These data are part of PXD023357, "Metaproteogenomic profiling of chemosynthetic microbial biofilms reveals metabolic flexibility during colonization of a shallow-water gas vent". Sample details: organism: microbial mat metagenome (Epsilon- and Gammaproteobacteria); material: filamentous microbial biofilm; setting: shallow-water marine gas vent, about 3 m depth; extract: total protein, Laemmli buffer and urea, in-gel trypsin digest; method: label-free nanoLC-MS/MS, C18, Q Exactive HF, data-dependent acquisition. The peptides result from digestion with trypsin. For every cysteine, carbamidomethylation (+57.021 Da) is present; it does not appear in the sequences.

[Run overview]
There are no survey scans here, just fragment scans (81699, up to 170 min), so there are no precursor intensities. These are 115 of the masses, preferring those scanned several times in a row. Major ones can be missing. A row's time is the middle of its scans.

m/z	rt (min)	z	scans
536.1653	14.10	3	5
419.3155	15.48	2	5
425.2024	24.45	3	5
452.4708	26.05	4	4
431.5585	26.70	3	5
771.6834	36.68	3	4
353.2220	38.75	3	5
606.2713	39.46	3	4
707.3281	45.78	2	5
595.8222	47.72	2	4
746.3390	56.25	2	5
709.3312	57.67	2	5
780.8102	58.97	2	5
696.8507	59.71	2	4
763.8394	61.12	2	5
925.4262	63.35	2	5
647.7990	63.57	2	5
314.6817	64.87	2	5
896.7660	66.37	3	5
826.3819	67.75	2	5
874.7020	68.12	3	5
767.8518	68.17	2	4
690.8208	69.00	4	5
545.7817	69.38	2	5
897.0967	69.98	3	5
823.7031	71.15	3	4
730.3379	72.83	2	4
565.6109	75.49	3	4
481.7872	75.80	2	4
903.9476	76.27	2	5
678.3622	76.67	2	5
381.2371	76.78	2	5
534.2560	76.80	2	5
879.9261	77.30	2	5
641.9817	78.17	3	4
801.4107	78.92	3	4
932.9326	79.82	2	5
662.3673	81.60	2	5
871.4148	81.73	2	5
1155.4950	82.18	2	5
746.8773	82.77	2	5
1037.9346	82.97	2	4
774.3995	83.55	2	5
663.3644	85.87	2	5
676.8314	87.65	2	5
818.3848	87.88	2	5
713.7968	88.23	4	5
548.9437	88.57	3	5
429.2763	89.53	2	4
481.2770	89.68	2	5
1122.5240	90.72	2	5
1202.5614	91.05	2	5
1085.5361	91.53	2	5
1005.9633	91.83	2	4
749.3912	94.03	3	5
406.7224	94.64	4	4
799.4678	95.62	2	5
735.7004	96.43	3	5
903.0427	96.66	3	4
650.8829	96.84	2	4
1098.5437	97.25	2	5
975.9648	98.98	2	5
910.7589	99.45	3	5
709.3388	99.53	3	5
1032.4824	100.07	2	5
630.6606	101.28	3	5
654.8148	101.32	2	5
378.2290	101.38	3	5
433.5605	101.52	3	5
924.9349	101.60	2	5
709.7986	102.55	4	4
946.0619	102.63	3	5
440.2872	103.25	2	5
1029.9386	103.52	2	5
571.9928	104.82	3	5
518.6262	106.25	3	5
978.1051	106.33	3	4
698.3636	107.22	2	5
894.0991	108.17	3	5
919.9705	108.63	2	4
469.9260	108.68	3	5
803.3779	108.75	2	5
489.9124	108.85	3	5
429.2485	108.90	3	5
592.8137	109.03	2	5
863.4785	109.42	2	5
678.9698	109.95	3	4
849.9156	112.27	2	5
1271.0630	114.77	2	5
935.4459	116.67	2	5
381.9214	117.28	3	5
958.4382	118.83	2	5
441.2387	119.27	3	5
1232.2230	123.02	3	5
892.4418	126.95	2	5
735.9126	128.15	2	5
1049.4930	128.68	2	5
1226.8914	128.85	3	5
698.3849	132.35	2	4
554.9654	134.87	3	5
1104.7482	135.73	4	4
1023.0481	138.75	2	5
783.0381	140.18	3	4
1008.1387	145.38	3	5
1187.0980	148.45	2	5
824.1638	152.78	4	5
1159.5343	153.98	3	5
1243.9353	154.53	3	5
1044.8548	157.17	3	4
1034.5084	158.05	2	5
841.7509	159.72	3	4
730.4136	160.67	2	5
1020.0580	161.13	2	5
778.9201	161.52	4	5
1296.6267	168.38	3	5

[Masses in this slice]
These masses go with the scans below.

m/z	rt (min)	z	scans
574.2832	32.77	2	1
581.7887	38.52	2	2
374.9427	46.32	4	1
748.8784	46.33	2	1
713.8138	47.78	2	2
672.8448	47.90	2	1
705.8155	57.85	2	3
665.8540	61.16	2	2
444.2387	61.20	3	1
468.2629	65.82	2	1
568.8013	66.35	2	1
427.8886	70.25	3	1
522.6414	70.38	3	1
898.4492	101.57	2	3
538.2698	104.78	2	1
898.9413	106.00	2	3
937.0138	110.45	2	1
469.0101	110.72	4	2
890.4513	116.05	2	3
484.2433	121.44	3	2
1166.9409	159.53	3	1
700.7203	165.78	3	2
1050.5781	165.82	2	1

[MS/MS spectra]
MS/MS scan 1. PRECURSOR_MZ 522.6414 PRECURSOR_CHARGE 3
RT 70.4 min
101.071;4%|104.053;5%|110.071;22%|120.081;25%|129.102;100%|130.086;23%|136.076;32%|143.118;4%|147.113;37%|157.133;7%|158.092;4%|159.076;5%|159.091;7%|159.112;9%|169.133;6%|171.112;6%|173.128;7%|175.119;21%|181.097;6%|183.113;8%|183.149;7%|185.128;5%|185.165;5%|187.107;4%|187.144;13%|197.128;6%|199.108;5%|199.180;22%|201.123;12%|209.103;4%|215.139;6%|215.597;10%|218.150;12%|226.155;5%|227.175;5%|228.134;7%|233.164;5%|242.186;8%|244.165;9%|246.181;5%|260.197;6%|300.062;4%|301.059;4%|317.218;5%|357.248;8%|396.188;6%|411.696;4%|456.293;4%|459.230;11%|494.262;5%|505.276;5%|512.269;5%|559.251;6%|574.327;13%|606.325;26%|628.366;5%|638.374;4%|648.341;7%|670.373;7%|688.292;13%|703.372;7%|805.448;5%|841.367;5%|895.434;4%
Match: ILKPTAHIM[Oxidation]VEVAK
Posterior probability: 90%
Annotation: y1 at 147.113, y2 at 218.150, y3 at 317.218, y3++ at 159.112, y7 at 805.448, y11++ at 606.325, y12++ at 670.373, b2 at 227.175, y1-H2O at 129.102, y1-NH3 at 130.086, y2-NH3 at 201.123, y6-CH4SO at 628.366, y11-CH4SO++ at 574.327, y12-CH4SO++ at 638.374, b3-H2O++ at 169.133, a2 at 199.180, immonium M at 104.053, immonium H at 110.071

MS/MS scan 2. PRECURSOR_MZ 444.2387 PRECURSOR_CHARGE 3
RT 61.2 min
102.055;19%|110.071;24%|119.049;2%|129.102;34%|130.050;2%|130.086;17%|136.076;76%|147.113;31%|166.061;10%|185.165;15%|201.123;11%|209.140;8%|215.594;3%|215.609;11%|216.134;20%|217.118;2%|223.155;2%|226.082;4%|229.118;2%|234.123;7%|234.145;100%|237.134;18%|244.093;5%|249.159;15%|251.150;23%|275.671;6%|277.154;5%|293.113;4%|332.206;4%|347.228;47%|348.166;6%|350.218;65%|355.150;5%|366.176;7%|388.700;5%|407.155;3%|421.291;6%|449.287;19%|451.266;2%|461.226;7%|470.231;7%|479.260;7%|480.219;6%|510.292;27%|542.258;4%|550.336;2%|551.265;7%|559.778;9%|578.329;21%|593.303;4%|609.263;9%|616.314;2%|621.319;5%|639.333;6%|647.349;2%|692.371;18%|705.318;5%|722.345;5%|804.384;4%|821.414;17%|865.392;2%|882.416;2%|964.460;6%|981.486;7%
Match: VIHVENEYISK
Posterior probability: 99%
Annotation: y1 at 147.113, y2 at 234.145, y3 at 347.228, y4 at 510.292, y5 at 639.333, y7 at 882.416, y8 at 981.486, y9++ at 559.778, y10++ at 616.314, b3 at 350.218, b4 at 449.287, b5 at 578.329, b6 at 692.371, b7 at 821.414, y1-H2O at 129.102, y1-NH3 at 130.086, y2-H2O at 216.134, y2-NH3 at 217.118, y5-H2O at 621.319, y7-NH3 at 865.392, y8-NH3 at 964.460, y9-NH3++ at 551.265, b3-H2O at 332.206, b7-NH3 at 804.384, a2 at 185.165, a4 at 421.291, a5 at 550.336, internal-IS at 201.123, internal-HV-CO at 209.140, internal-IH-CO at 223.155, internal-EN-H2O at 226.082, internal-VE at 229.118, internal-HV at 237.134, internal-EN at 244.093, internal-YI-CO at 249.159, internal-IH at 251.150, internal-YI at 277.154, internal-EY at 293.113, internal-HVE-H2O at 348.166, internal-HVE at 366.176, internal-NEY at 407.155, internal-IHVE at 479.260, internal-HVEN at 480.219, immonium E at 102.055, immonium H at 110.071, immonium Y at 136.076

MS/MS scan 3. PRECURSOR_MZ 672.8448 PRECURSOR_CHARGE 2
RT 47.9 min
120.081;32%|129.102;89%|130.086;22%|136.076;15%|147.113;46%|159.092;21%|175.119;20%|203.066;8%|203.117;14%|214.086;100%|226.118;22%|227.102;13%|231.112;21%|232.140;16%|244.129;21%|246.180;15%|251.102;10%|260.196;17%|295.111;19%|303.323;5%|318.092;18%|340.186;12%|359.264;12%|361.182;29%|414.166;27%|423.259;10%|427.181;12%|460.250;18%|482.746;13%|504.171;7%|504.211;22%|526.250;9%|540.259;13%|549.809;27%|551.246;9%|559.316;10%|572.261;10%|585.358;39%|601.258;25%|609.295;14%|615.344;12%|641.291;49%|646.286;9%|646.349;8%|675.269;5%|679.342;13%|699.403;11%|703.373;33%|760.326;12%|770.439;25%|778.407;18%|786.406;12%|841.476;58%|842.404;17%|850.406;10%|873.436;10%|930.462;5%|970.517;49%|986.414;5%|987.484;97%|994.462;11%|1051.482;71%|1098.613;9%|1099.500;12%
Match: MDKEAANPELVK
Posterior probability: 99%
Annotation: y1 at 147.113, y2 at 246.180, y3 at 359.264, y5 at 585.358, y6 at 699.403, y7 at 770.439, y8 at 841.476, y9 at 970.517, y10 at 1098.613, y10++ at 549.809, b4 at 504.211, b6 at 646.286, b7 at 760.326, b9 at 986.414, b10 at 1099.500, y1-H2O at 129.102, y1-NH3 at 130.086, internal-PEL at 340.186

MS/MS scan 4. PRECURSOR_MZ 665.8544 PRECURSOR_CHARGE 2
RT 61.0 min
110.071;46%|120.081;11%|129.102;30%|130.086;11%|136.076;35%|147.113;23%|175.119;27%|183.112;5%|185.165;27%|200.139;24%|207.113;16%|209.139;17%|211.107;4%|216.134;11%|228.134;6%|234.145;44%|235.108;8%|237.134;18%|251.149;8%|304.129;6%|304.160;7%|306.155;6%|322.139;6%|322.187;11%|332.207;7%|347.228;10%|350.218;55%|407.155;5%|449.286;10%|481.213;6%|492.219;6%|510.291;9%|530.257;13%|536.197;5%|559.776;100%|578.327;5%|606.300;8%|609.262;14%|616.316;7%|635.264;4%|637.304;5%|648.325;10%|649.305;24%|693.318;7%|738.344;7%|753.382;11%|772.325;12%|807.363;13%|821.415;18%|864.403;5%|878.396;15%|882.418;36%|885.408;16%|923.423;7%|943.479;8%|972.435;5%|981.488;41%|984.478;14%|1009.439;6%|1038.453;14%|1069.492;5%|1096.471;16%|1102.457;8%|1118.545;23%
Same neutral mass as scan 2, at another charge and at about the same time. The peaks in common include scan 2's y1, y2, y3, y4, y7, y8, y9++ and y10++.
Match: VIHVENEYISK
Posterior probability: 99%
Annotation: y1 at 147.113, y2 at 234.145, y3 at 347.228, y4 at 510.291, y6 at 753.382, y7 at 882.418, y8 at 981.488, y9 at 1118.545, y9++ at 559.776, y10++ at 616.316, b3 at 350.218, b4 at 449.286, b5 at 578.327, b7 at 821.415, b8 at 984.478, y1-H2O at 129.102, y1-NH3 at 130.086, y2-H2O at 216.134, y7-H2O at 864.403, b3-H2O at 332.207, a2 at 185.165, internal-HV-CO at 209.139, internal-HV at 237.134, internal-IH at 251.149, internal-NEY at 407.155, internal-ENEY at 536.197, immonium H at 110.071, immonium Y at 136.076

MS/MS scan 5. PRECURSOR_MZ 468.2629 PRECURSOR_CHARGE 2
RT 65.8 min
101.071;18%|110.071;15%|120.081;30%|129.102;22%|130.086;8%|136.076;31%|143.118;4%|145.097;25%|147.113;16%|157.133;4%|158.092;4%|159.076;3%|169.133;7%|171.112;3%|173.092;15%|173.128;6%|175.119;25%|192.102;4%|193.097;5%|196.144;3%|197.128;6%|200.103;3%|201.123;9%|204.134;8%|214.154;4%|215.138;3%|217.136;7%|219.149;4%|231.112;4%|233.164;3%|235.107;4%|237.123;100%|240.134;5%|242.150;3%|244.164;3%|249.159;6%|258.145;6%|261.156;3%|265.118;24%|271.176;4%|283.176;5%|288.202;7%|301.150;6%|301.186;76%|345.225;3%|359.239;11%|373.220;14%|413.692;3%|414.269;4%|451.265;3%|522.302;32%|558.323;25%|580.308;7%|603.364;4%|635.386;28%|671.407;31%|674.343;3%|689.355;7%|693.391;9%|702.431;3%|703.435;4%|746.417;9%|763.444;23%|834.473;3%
Match: TYIGSLPGK
Posterior probability: 99%
Annotation: y1 at 147.113, y2 at 204.134, y3 at 301.186, y4 at 414.269, y6 at 558.323, y7 at 671.407, y8 at 834.473, b2 at 265.118, y1-H2O at 129.102, y1-NH3 at 130.086, y3-H2O at 283.176, y5-H2O++ at 242.150, a2 at 237.123, internal-IG-CO at 143.118, internal-IG at 171.112, internal-SL-CO at 173.128, internal-SL at 201.123, internal-IGS-H2O at 240.134, internal-IGS at 258.145, immonium Y at 136.076

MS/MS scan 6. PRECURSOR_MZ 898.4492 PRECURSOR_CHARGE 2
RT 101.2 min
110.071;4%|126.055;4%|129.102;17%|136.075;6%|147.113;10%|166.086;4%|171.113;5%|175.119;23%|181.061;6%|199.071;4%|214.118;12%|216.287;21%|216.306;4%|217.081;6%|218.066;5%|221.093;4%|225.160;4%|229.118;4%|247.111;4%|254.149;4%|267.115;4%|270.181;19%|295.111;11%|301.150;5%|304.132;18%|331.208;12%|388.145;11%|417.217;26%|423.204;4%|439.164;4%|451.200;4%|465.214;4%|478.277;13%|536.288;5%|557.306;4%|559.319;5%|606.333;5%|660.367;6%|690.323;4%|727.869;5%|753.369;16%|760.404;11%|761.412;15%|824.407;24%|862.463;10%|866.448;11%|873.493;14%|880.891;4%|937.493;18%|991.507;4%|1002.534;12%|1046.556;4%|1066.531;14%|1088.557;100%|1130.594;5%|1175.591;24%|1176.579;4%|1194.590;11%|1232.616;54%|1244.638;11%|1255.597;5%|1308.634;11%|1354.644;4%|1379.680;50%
Match: IGVM[Oxidation]FGSPETTTGGNALK
Posterior probability: 99%
Annotation: y1 at 147.113, y6 at 559.319, y7 at 660.367, y8 at 761.412, y9 at 862.463, y10 at 991.507, y11 at 1088.557, y12 at 1175.591, y13 at 1232.616, y14 at 1379.680, b2 at 171.113, b3 at 270.181, b4 at 417.217, y1-H2O at 129.102, b6-CH4SO at 557.306, b7-H2O at 690.323, precursor-CH4SO++ at 866.448, internal-VM[Oxidation] at 247.111, internal-M[Oxidation]F-CO at 267.115, internal-M[Oxidation]F at 295.111, internal-GVM[Oxidation] at 304.132, internal-M[Oxidation]FGS at 439.164, internal-GVM[Oxidation]F at 451.200

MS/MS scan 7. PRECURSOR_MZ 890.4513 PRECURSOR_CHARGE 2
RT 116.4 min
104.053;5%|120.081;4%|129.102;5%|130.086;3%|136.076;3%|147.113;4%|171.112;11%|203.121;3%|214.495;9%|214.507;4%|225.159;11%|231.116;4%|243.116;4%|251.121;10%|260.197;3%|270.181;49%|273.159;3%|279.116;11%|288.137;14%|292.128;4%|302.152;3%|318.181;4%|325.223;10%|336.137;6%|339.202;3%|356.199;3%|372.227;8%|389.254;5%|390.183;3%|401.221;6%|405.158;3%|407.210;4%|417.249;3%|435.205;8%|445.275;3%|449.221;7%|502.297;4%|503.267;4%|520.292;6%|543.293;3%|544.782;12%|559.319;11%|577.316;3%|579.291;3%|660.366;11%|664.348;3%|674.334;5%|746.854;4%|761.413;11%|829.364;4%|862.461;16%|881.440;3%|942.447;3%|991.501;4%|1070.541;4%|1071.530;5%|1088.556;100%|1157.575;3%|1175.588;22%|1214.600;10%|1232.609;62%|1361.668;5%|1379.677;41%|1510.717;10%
Against scan 6, this peptide measures about 16.00 Da lighter. Shared peaks include that scan's y7, y8, y9, y10, y11, y12, y13 and y14. Moved by the same mass: scan 6's b4 to 401.221.
Match: IGVMFGSPETTTGGNALK
Posterior probability: 99%
Annotation: y1 at 147.113, y2 at 260.197, y4 at 445.275, y5 at 502.297, y6 at 559.319, y7 at 660.366, y8 at 761.413, y9 at 862.461, y10 at 991.501, y11 at 1088.556, y11++ at 544.782, y12 at 1175.588, y13 at 1232.609, y14 at 1379.677, y15 at 1510.717, b2 at 171.112, b3 at 270.181, b4 at 401.221, y1-H2O at 129.102, y1-NH3 at 130.086, y11-H2O at 1070.541, y11-NH3 at 1071.530, y12-H2O at 1157.575, y12-H2O++ at 579.291, y13-H2O at 1214.600, y14-H2O at 1361.668, y15-H2O++ at 746.854, b7-H2O at 674.334, precursor-H2O++ at 881.440, internal-VM-CO at 203.121, internal-VM at 231.116, internal-MF-CO at 251.121, internal-MF at 279.116, internal-GVM at 288.137, internal-FGS at 292.128, internal-MFG at 336.137, internal-GVMF at 435.205, immonium M at 104.053, immonium F at 120.081

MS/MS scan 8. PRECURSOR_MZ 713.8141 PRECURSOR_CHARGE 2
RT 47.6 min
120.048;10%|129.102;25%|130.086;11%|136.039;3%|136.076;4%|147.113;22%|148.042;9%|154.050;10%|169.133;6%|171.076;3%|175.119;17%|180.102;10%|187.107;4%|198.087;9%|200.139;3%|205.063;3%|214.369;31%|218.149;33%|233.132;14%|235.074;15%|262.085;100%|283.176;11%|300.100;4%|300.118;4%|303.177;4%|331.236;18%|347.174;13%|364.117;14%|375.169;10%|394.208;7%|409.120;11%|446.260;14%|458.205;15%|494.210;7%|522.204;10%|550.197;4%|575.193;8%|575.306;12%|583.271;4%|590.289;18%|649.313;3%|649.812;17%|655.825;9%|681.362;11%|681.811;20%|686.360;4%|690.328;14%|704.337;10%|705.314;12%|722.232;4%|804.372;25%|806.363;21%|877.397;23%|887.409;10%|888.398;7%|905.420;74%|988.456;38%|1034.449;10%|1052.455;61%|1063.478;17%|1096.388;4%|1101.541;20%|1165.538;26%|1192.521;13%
Match: GGM[Oxidation]IM[Oxidation]TNDEDIAK
Posterior probability: 99%
Annotation: y1 at 147.113, y2 at 218.149, y3 at 331.236, y4 at 446.260, y5 at 575.306, y6 at 690.328, y7 at 804.372, y8 at 905.420, y9 at 1052.455, y10 at 1165.538, y10++ at 583.271, b3 at 262.085, b4 at 375.169, b5 at 522.204, b10 at 1096.388, y1-H2O at 129.102, y1-NH3 at 130.086, y2-H2O at 200.139, y8-H2O at 887.409, y8-NH3 at 888.398, y9-CH4SO at 988.456, y9-H2O at 1034.449, y10-CH4SO at 1101.541, b3-CH4SO at 198.087, b5-CH4SO at 458.205, a4 at 347.174, a5 at 494.210, precursor-CH4SO++ at 681.811, internal-GM[Oxidation] at 205.063

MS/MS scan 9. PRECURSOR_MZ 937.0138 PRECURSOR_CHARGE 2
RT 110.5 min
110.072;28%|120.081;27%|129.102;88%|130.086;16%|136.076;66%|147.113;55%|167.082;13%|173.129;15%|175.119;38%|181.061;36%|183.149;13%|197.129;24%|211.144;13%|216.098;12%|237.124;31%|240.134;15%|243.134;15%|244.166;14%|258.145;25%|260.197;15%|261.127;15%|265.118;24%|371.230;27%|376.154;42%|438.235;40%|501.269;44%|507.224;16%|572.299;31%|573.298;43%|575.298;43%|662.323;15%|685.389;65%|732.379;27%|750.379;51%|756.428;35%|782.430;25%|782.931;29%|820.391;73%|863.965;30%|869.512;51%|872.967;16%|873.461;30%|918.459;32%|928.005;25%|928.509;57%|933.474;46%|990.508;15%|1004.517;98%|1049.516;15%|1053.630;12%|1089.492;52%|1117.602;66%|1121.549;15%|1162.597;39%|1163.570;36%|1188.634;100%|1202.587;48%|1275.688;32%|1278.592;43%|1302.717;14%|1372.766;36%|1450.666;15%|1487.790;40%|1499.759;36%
Match: KTGVDALAIAIGTSHGAYK
Posterior probability: 99%
Annotation: y1 at 147.113, y4 at 438.235, y5 at 575.298, y6 at 662.323, y8 at 820.391, y9 at 933.474, y10 at 1004.517, y11 at 1117.602, y12 at 1188.634, y14 at 1372.766, y15 at 1487.790, y18++ at 872.967, b5 at 501.269, b6 at 572.299, b7 at 685.389, b8 at 756.428, b9 at 869.512, b11 at 1053.630, b17++ at 782.430, b18++ at 863.965, y1-H2O at 129.102, y1-NH3 at 130.086, precursor-H2O++ at 928.005, precursor-NH3++ at 928.509, internal-TGV-H2O at 240.134, internal-TGV at 258.145, immonium H at 110.072, immonium Y at 136.076, b17++ M+1 at 782.931, y18++ M+1 at 873.461

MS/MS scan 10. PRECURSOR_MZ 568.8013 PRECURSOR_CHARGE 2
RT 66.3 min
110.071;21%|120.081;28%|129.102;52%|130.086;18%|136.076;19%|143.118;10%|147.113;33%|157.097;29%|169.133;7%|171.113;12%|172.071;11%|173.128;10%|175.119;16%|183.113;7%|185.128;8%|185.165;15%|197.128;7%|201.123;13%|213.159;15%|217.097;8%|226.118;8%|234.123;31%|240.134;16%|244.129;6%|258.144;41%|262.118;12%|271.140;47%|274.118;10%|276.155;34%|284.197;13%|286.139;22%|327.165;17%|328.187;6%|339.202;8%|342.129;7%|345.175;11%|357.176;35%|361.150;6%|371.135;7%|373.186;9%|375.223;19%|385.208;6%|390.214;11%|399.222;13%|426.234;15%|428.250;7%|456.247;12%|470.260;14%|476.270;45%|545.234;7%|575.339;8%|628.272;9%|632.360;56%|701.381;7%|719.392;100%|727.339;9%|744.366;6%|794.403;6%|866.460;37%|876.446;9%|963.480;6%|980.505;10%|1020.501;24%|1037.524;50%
Match: VGNFSGVTVEK
Posterior probability: 99%
Annotation: y1 at 147.113, y2 at 276.155, y3 at 375.223, y4 at 476.270, y5 at 575.339, y6 at 632.360, y7 at 719.392, y8 at 866.460, y9 at 980.505, y10 at 1037.524, b2 at 157.097, b3 at 271.140, y1-NH3 at 130.086, y2-H2O at 258.144, y7-H2O at 701.381, y9-NH3 at 963.480, y10-NH3 at 1020.501, b6-NH3 at 545.234, b8-H2O at 744.366, a2 at 129.102, internal-GN at 172.071, internal-VT-CO at 173.128, internal-VT-H2O at 183.113, internal-VT at 201.123, internal-SGV-H2O at 226.118, internal-NF-CO at 234.123, internal-SGV at 244.129, internal-NF at 262.118, internal-SGVT at 345.175, immonium F at 120.081

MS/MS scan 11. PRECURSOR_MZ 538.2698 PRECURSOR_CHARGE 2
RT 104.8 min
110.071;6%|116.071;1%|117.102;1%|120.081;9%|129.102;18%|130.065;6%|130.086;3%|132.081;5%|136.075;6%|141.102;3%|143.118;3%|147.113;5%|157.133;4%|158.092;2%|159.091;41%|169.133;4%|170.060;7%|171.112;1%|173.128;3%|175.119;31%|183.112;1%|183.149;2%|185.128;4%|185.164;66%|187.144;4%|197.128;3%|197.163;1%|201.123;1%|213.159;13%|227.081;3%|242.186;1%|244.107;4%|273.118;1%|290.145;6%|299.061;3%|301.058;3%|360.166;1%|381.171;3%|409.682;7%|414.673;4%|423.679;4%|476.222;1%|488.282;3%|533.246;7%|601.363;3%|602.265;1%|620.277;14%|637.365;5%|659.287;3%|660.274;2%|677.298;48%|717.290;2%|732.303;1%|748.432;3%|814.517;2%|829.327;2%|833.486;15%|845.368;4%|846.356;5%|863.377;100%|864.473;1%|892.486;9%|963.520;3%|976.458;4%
Match: VIWGSGWDR
Posterior probability: 99%
Annotation: y1 at 175.119, y2 at 290.145, y3 at 476.222, y4 at 533.246, y5 at 620.277, y6 at 677.298, y7 at 863.377, y8 at 976.458, b2 at 213.159, y1-NH3 at 158.092, y2-NH3 at 273.118, y5-H2O at 602.265, y6-H2O at 659.287, y6-NH3 at 660.274, y7-H2O at 845.368, y7-NH3 at 846.356, y7-NH3++ at 423.679, a2 at 185.164, internal-WG at 244.107, immonium W at 159.091
Probable co-eluting peptide: LAGSFIVVDR/2 at m/z 538.81, with b2 at 185.128, y4 at 488.282, y5 at 601.363, y6 at 748.432, y8 at 892.486, y9 at 963.520

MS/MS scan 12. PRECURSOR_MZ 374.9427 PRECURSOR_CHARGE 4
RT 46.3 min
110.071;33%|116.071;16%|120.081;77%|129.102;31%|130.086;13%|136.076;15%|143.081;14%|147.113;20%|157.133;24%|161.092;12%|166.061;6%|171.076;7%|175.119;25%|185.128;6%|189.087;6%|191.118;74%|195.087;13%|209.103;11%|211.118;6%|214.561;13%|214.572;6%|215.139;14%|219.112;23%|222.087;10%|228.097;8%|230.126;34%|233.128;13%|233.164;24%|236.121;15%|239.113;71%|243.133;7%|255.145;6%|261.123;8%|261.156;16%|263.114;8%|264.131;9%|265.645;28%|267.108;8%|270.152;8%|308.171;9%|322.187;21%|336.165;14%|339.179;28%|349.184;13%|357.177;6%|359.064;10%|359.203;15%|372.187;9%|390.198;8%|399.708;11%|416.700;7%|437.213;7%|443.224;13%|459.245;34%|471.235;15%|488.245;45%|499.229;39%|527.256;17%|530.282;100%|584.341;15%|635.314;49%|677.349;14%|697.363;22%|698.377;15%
Match: THPYISTGLHENK
Posterior probability: 99%
Annotation: y1 at 147.113, y2 at 261.156, y3 at 390.198, y4 at 527.256, y4++ at 264.131, y6 at 697.363, y6++ at 349.184, y6+++ at 233.128, y7++ at 399.708, y8++ at 443.224, b2 at 239.113, b3 at 336.165, b4 at 499.229, y1-H2O at 129.102, y1-NH3 at 130.086, y3-H2O at 372.187, a2 at 211.118, a3 at 308.171, a4 at 471.235, internal-GLHE at 437.213, immonium H at 110.071, immonium Y at 136.076

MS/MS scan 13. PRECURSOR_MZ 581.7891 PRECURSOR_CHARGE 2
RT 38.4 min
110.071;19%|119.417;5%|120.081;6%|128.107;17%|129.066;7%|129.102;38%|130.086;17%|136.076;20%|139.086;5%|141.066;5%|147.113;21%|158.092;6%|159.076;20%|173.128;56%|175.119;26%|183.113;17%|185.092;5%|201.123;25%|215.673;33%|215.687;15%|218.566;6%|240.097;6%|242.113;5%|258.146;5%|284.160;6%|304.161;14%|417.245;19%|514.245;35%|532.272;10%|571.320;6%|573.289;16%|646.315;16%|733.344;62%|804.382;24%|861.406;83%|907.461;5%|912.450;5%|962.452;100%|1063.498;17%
Match: VTTGASNDIER
Posterior probability: 99%
Annotation: y1 at 175.119, y2 at 304.161, y3 at 417.245, y4 at 532.272, y5 at 646.315, y6 at 733.344, y7 at 804.382, y8 at 861.406, y9 at 962.452, y10 at 1063.498, b2 at 201.123, y1-NH3 at 158.092, b2-H2O at 183.113, b3-H2O at 284.160, a2 at 173.128, internal-GA at 129.066, internal-TG-H2O at 141.066, internal-TG at 159.076

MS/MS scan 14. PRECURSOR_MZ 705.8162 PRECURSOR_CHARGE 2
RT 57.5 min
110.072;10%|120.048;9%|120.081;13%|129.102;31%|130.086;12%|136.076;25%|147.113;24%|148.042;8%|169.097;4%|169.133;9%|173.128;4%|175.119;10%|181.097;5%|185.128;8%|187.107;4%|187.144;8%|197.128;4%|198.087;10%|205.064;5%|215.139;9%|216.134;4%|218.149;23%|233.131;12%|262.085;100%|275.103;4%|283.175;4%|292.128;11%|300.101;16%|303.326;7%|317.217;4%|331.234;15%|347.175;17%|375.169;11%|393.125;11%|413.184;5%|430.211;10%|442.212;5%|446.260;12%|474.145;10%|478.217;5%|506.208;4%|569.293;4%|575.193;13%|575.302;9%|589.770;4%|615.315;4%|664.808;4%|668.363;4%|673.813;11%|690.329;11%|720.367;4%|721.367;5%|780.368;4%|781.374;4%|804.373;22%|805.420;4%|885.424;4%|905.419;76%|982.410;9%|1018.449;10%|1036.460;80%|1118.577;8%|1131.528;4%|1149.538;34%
Relative to scan 8, this peptide measures about 16.00 Da lighter. Recurring here: scan 8's y1, y2, y3, y4, y5, y6, y7 and y8. Shifted by that mass: that scan's b5 to 506.208, y9 to 1036.460, y10 to 1149.538.
Match: GGM[Oxidation]IMTNDEDIAK
Posterior probability: 99%
Annotation: y1 at 147.113, y2 at 218.149, y3 at 331.234, y4 at 446.260, y5 at 575.302, y6 at 690.329, y7 at 804.373, y8 at 905.419, y9 at 1036.460, y10 at 1149.538, b3 at 262.085, b4 at 375.169, b5 at 506.208, y1-H2O at 129.102, y1-NH3 at 130.086, y9-H2O at 1018.449, y10-H2O at 1131.528, b3-CH4SO at 198.087, b5-CH4SO at 442.212, a4 at 347.175, a5 at 478.217, precursor-CH4SO++ at 673.813, internal-IA at 185.128, internal-GM[Oxidation] at 205.064, internal-NDED at 474.145

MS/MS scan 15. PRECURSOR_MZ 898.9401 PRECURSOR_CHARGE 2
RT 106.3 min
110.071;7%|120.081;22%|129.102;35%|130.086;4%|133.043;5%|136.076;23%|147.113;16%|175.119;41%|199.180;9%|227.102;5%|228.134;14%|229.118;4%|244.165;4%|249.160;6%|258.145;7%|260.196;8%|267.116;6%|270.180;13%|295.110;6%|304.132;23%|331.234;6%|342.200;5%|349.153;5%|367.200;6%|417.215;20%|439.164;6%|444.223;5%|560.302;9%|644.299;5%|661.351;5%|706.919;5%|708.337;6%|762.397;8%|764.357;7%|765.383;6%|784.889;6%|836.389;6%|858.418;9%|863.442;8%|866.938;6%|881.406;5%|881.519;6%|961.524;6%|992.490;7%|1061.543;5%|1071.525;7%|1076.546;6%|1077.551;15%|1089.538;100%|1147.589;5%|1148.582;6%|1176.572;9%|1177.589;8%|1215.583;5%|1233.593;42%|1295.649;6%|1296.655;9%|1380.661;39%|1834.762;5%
Compared with scan 6, this peptide measures about 0.98 Da heavier. The peaks in common include scan 6's b3, b4 and y1. Moved by the same mass: that scan's y6 to 560.302, y7 to 661.351, y8 to 762.397, y9 to 863.442, y10 to 992.490.
Match: IGVM[Oxidation]FGSPETTTGGN[Deamidated]ALK
Posterior probability: 95%
Annotation: y1 at 147.113, y2 at 260.196, y3 at 331.234, y6 at 560.302, y7 at 661.351, y8 at 762.397, y9 at 863.442, y10 at 992.490, y11 at 1089.538, y12 at 1176.572, y13 at 1233.593, y14 at 1380.661, y15++ at 764.357, b3 at 270.180, b4 at 417.215, b7 at 708.337, y1-H2O at 129.102, y1-NH3 at 130.086, y11-H2O at 1071.525, y13-H2O at 1215.583, precursor-CH4SO++ at 866.938, internal-PE at 227.102, internal-M[Oxidation]F-CO at 267.116, internal-M[Oxidation]F at 295.110, internal-GVM[Oxidation] at 304.132, internal-M[Oxidation]FGS at 439.164, immonium F at 120.081

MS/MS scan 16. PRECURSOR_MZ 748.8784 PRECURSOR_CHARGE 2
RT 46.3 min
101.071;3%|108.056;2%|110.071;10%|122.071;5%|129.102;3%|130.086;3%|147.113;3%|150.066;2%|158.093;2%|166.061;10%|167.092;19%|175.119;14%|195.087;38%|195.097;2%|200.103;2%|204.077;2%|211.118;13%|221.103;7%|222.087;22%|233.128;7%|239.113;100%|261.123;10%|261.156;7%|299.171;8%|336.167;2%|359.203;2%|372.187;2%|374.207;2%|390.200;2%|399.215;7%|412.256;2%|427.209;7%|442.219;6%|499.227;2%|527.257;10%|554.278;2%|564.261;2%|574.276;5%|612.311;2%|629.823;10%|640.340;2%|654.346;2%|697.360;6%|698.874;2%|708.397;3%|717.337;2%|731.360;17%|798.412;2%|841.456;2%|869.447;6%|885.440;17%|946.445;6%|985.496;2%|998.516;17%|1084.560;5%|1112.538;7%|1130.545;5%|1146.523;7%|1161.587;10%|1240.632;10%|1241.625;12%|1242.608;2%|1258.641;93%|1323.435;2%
Same neutral mass as scan 12, at another charge and at about the same time. Shared peaks include that scan's b2, b3, b4, y1, y2, y3, y4 and y6.
Match: THPYISTGLHENK
Posterior probability: 99%
Annotation: y1 at 147.113, y2 at 261.156, y3 at 390.200, y4 at 527.257, y5 at 640.340, y6 at 697.360, y7 at 798.412, y8 at 885.440, y9 at 998.516, y10 at 1161.587, y11 at 1258.641, y11++ at 629.823, b2 at 239.113, b3 at 336.167, b4 at 499.227, b5 at 612.311, b10++ at 554.278, y1-H2O at 129.102, y1-NH3 at 130.086, y3-H2O at 372.187, y11-H2O at 1240.632, y11-NH3 at 1241.625, b2-H2O at 221.103, a2 at 211.118, internal-PY-CO at 233.128, internal-PY at 261.123, internal-PYI at 374.207, immonium H at 110.071

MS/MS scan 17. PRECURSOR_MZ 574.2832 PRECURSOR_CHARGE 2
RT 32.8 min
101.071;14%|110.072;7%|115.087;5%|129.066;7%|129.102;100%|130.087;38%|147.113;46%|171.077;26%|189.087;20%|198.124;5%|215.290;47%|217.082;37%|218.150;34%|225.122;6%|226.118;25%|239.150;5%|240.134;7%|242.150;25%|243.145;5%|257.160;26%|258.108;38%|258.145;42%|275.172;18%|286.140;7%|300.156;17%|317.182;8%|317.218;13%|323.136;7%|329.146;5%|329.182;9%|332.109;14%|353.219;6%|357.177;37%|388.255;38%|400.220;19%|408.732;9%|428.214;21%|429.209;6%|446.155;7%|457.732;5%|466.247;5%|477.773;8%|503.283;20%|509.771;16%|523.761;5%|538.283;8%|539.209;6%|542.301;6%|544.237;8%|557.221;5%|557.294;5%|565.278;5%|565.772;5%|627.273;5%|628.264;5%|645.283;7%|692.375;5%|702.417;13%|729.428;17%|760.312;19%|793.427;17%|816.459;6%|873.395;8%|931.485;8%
Match: TDDNKADLQK
Posterior probability: 99%
Annotation: y1 at 147.113, y2 at 275.172, y3 at 388.255, y4 at 503.283, y6 at 702.417, y7 at 816.459, y7++ at 408.732, y8 at 931.485, y8++ at 466.247, y9++ at 523.761, b2 at 217.082, b3 at 332.109, b4 at 446.155, b6 at 645.283, b7 at 760.312, b8 at 873.395, y1-H2O at 129.102, y1-NH3 at 130.087, y2-H2O at 257.160, y2-NH3 at 258.145, y5-NH3 at 557.294, y7-NH3++ at 400.220, y8-NH3++ at 457.732, b5-NH3 at 557.221, b6-H2O at 627.273, b6-NH3 at 628.264, a2 at 189.087, precursor-H2O++ at 565.278, precursor-NH3++ at 565.772, internal-LQ at 242.150, internal-NK at 243.145, internal-ADL at 300.156, internal-DLQ at 357.177, internal-ADLQ at 428.214, internal-DNKA at 429.209, immonium Q at 101.071

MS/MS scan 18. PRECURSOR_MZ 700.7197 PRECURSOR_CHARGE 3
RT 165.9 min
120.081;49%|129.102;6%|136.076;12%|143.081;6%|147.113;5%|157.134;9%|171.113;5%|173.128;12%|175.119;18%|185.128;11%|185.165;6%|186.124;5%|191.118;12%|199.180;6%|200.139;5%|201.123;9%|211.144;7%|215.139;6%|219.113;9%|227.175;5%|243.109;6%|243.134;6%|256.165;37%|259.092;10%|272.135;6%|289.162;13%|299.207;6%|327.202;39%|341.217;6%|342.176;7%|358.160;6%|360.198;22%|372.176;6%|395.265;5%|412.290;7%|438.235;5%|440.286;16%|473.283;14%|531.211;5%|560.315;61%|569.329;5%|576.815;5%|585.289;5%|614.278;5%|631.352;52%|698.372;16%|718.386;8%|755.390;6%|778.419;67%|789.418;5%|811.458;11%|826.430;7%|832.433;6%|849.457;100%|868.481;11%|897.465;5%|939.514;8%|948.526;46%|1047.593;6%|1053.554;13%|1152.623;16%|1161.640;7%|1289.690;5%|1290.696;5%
Match: AAIAIEELGANVVAFASLANR
Posterior probability: 50%
Alternative assignments: AALAIEELGANVVAFASLANR 50%
Annotation, assuming the first: y1 at 175.119, y2 at 289.162, y3 at 360.198, y4 at 473.283, y5 at 560.315, y6 at 631.352, y7 at 778.419, y8 at 849.457, y9 at 948.526, y10 at 1047.593, y11 at 1161.640, y13 at 1289.690, b2 at 143.081, b3 at 256.165, b4 at 327.202, b5 at 440.286, b6 at 569.329, b7 at 698.372, b8 at 811.458, b9 at 868.481, b10 at 939.514, b11 at 1053.554, b12 at 1152.623, y2-NH3 at 272.135, y8-NH3 at 832.433, a4 at 299.207, a5 at 412.290, internal-AI-CO at 157.134, internal-LG at 171.113, internal-SL-CO at 173.128, internal-AI at 185.128, internal-AF-CO at 191.118, internal-SL at 201.123, internal-IE-CO at 215.139, internal-AF at 219.113, internal-GAN at 243.109, internal-IE at 243.134, internal-EE at 259.092, internal-GANV at 342.176, internal-IEE at 372.176, immonium F at 120.081, y13 M+1 at 1290.696

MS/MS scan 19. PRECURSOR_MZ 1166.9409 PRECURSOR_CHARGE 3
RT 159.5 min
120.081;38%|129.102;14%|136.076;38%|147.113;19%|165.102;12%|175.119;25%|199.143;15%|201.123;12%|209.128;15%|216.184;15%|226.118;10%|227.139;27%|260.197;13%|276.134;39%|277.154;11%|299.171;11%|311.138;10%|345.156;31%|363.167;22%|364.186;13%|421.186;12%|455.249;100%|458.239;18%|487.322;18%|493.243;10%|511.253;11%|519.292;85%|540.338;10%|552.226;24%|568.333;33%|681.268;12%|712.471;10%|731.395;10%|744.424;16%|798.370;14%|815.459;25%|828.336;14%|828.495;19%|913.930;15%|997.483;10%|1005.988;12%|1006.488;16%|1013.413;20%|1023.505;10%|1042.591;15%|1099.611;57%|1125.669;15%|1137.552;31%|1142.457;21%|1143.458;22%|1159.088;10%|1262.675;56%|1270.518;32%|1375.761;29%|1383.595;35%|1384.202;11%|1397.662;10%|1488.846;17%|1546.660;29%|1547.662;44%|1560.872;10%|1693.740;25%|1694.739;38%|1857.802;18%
Match: no confident match

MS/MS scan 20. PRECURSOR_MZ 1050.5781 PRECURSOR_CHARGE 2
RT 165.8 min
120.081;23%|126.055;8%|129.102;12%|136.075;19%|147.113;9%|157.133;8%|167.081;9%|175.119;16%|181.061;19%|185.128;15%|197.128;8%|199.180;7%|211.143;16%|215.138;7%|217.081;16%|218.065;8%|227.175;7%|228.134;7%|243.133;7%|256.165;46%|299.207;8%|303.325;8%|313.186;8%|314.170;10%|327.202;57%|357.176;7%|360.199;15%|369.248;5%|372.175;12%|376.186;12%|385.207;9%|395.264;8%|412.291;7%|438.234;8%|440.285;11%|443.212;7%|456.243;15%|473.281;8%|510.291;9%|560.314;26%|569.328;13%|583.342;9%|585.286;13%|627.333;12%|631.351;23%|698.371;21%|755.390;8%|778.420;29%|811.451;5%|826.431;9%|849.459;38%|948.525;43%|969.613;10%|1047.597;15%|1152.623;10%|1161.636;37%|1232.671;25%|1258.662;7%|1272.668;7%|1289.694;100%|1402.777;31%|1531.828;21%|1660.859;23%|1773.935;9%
Match: AAIAIEELGANVVAFASLANR
Posterior probability: 50%
Alternative assignments: AALAIEELGANVVAFASLANR 50%
Annotation, assuming the first: y1 at 175.119, y3 at 360.199, y4 at 473.281, y5 at 560.314, y6 at 631.351, y7 at 778.420, y8 at 849.459, y9 at 948.525, y10 at 1047.597, y11 at 1161.636, y12 at 1232.671, y13 at 1289.694, y14 at 1402.777, y15 at 1531.828, y16 at 1660.859, y17 at 1773.935, b3 at 256.165, b4 at 327.202, b5 at 440.285, b6 at 569.328, b7 at 698.371, b8 at 811.451, b12 at 1152.623, y13-NH3 at 1272.668, a4 at 299.207, a5 at 412.291, internal-AI-CO at 157.133, internal-AI at 185.128, internal-IE-CO at 215.138, internal-IE at 243.133, internal-NVV at 313.186, internal-AIE at 314.170, internal-AIAI at 369.248, internal-IEE at 372.175, internal-AIEE at 443.212, immonium F at 120.081

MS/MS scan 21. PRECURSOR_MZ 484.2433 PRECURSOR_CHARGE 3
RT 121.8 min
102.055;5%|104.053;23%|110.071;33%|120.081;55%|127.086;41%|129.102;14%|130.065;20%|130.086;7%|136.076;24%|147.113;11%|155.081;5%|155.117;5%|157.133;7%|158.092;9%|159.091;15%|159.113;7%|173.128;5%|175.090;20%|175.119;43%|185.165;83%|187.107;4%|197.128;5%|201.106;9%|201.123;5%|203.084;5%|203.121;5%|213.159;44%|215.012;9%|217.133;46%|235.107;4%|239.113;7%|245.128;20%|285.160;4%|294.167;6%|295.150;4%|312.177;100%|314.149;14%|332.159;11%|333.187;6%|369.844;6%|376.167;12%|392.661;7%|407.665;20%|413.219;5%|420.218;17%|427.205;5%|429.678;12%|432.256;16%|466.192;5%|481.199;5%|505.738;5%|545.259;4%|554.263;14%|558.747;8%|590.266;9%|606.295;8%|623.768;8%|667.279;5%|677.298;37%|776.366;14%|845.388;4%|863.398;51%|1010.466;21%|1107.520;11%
Match: LVMPFSVSYDHR
Posterior probability: 99%
Annotation: y1 at 175.119, y2 at 312.177, y3 at 427.205, y4 at 590.266, y5 at 677.298, y6 at 776.366, y7 at 863.398, y8 at 1010.466, y8++ at 505.738, y9 at 1107.520, y9++ at 554.263, y9+++ at 369.844, b2 at 213.159, y1-NH3 at 158.092, y2-H2O at 294.167, y2-NH3 at 295.150, y7-H2O at 845.388, y9-H2O++ at 545.259, a2 at 185.165, internal-SV-CO at 159.113, internal-SV at 187.107, internal-PF-CO at 217.133, internal-FS at 235.107, internal-PF at 245.128, internal-PFS-H2O at 314.149, internal-PFS at 332.159, internal-MPF at 376.167, immonium M at 104.053, immonium H at 110.071, immonium F at 120.081, immonium Y at 136.076

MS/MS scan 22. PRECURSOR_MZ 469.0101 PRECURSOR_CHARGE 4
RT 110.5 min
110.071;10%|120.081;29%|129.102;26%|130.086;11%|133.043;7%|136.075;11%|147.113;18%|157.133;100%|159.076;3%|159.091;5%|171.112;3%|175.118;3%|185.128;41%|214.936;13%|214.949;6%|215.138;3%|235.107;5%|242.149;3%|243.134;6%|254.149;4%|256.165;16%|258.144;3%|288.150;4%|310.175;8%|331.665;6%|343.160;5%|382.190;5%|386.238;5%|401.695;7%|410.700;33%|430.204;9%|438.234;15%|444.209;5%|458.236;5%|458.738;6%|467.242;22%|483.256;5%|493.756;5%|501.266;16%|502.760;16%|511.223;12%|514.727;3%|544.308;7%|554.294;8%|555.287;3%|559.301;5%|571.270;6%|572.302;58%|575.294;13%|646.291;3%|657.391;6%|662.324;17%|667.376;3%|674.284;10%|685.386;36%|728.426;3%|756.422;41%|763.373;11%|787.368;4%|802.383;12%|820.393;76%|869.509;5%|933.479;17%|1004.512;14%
Same neutral mass as scan 9, at another charge and at about the same time. Recurring here: scan 9's b9, y1, y4, y5, y6, y8, y9 and y10.
Match: KTGVDALAIAIGTSHGAYK
Posterior probability: 99%
Annotation: y1 at 147.113, y2 at 310.175, y4 at 438.234, y5 at 575.294, y5++ at 288.150, y6 at 662.324, y6++ at 331.665, y7 at 763.373, y7++ at 382.190, y8 at 820.393, y8++ at 410.700, y9 at 933.479, y9++ at 467.242, y10 at 1004.512, y10++ at 502.760, y11++ at 559.301, b4 at 386.238, b5 at 501.266, b6 at 572.302, b7 at 685.386, b8 at 756.422, b9 at 869.509, y1-H2O at 129.102, y1-NH3 at 130.086, y8-H2O at 802.383, y8-H2O++ at 401.695, y9-H2O++ at 458.236, y10-H2O++ at 493.756, b5-H2O at 483.256, b6-H2O at 554.294, b7-H2O at 667.376, a6 at 544.308, a7 at 657.391, a8 at 728.426, internal-AL-CO at 157.133, internal-TG at 159.076, internal-IG at 171.112, internal-AL at 185.128, internal-AY at 235.107, internal-AIG at 242.149, internal-ALA at 256.165, internal-TGV at 258.144, internal-GVDA at 343.160, immonium H at 110.071, immonium Y at 136.075

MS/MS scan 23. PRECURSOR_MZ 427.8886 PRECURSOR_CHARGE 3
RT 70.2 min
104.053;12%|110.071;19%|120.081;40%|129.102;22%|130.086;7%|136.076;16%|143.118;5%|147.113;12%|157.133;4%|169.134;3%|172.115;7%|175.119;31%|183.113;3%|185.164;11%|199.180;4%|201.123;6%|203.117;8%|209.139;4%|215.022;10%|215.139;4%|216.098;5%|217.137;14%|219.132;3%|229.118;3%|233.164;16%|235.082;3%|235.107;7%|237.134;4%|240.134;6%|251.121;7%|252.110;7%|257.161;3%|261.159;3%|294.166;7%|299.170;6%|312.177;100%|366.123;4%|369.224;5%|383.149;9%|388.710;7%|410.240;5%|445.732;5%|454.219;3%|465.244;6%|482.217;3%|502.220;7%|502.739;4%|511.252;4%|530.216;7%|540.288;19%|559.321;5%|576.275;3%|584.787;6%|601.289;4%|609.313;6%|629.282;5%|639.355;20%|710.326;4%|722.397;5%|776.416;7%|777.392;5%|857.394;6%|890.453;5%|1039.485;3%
Match: IFMNHVLDHR
Posterior probability: 99%
Annotation: y1 at 175.119, y2 at 312.177, y4 at 540.288, y5 at 639.355, y6 at 776.416, y6++ at 388.710, y7 at 890.453, y7++ at 445.732, y8++ at 511.252, y9++ at 584.787, b2 at 261.159, y2-H2O at 294.166, y8-NH3++ at 502.739, y9-NH3++ at 576.275, a2 at 233.164, internal-LD-CO at 201.123, internal-HV-CO at 209.139, internal-LD at 229.118, internal-HV at 237.134, internal-NH at 252.110, internal-MNH at 383.149, internal-HVLD at 465.244, internal-MNHV at 482.217, internal-FMNH at 530.216, immonium M at 104.053, immonium H at 110.071, immonium F at 120.081

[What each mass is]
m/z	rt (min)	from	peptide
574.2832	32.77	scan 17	TDDNKADLQK
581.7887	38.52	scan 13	VTTGASNDIER
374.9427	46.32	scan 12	THPYISTGLHENK
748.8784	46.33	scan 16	THPYISTGLHENK
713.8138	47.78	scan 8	GGM[Oxidation]IM[Oxidation]TNDEDIAK
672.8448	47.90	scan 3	MDKEAANPELVK
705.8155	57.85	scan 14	GGM[Oxidation]IMTNDEDIAK
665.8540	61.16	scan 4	VIHVENEYISK
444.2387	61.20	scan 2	VIHVENEYISK
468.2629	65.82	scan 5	TYIGSLPGK
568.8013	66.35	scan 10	VGNFSGVTVEK
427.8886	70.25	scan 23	IFMNHVLDHR
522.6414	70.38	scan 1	ILKPTAHIM[Oxidation]VEVAK
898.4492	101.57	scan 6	IGVM[Oxidation]FGSPETTTGGNALK
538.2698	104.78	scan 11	VIWGSGWDR
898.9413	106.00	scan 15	IGVM[Oxidation]FGSPETTTGGN[Deamidated]ALK
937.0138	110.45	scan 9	KTGVDALAIAIGTSHGAYK
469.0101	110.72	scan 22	KTGVDALAIAIGTSHGAYK
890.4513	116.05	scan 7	IGVMFGSPETTTGGNALK
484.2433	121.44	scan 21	LVMPFSVSYDHR
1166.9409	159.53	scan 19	unassigned
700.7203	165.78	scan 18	AAIAIEELGANVVAFASLANR (I or L uncertain)
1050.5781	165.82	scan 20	AAIAIEELGANVVAFASLANR (I or L uncertain)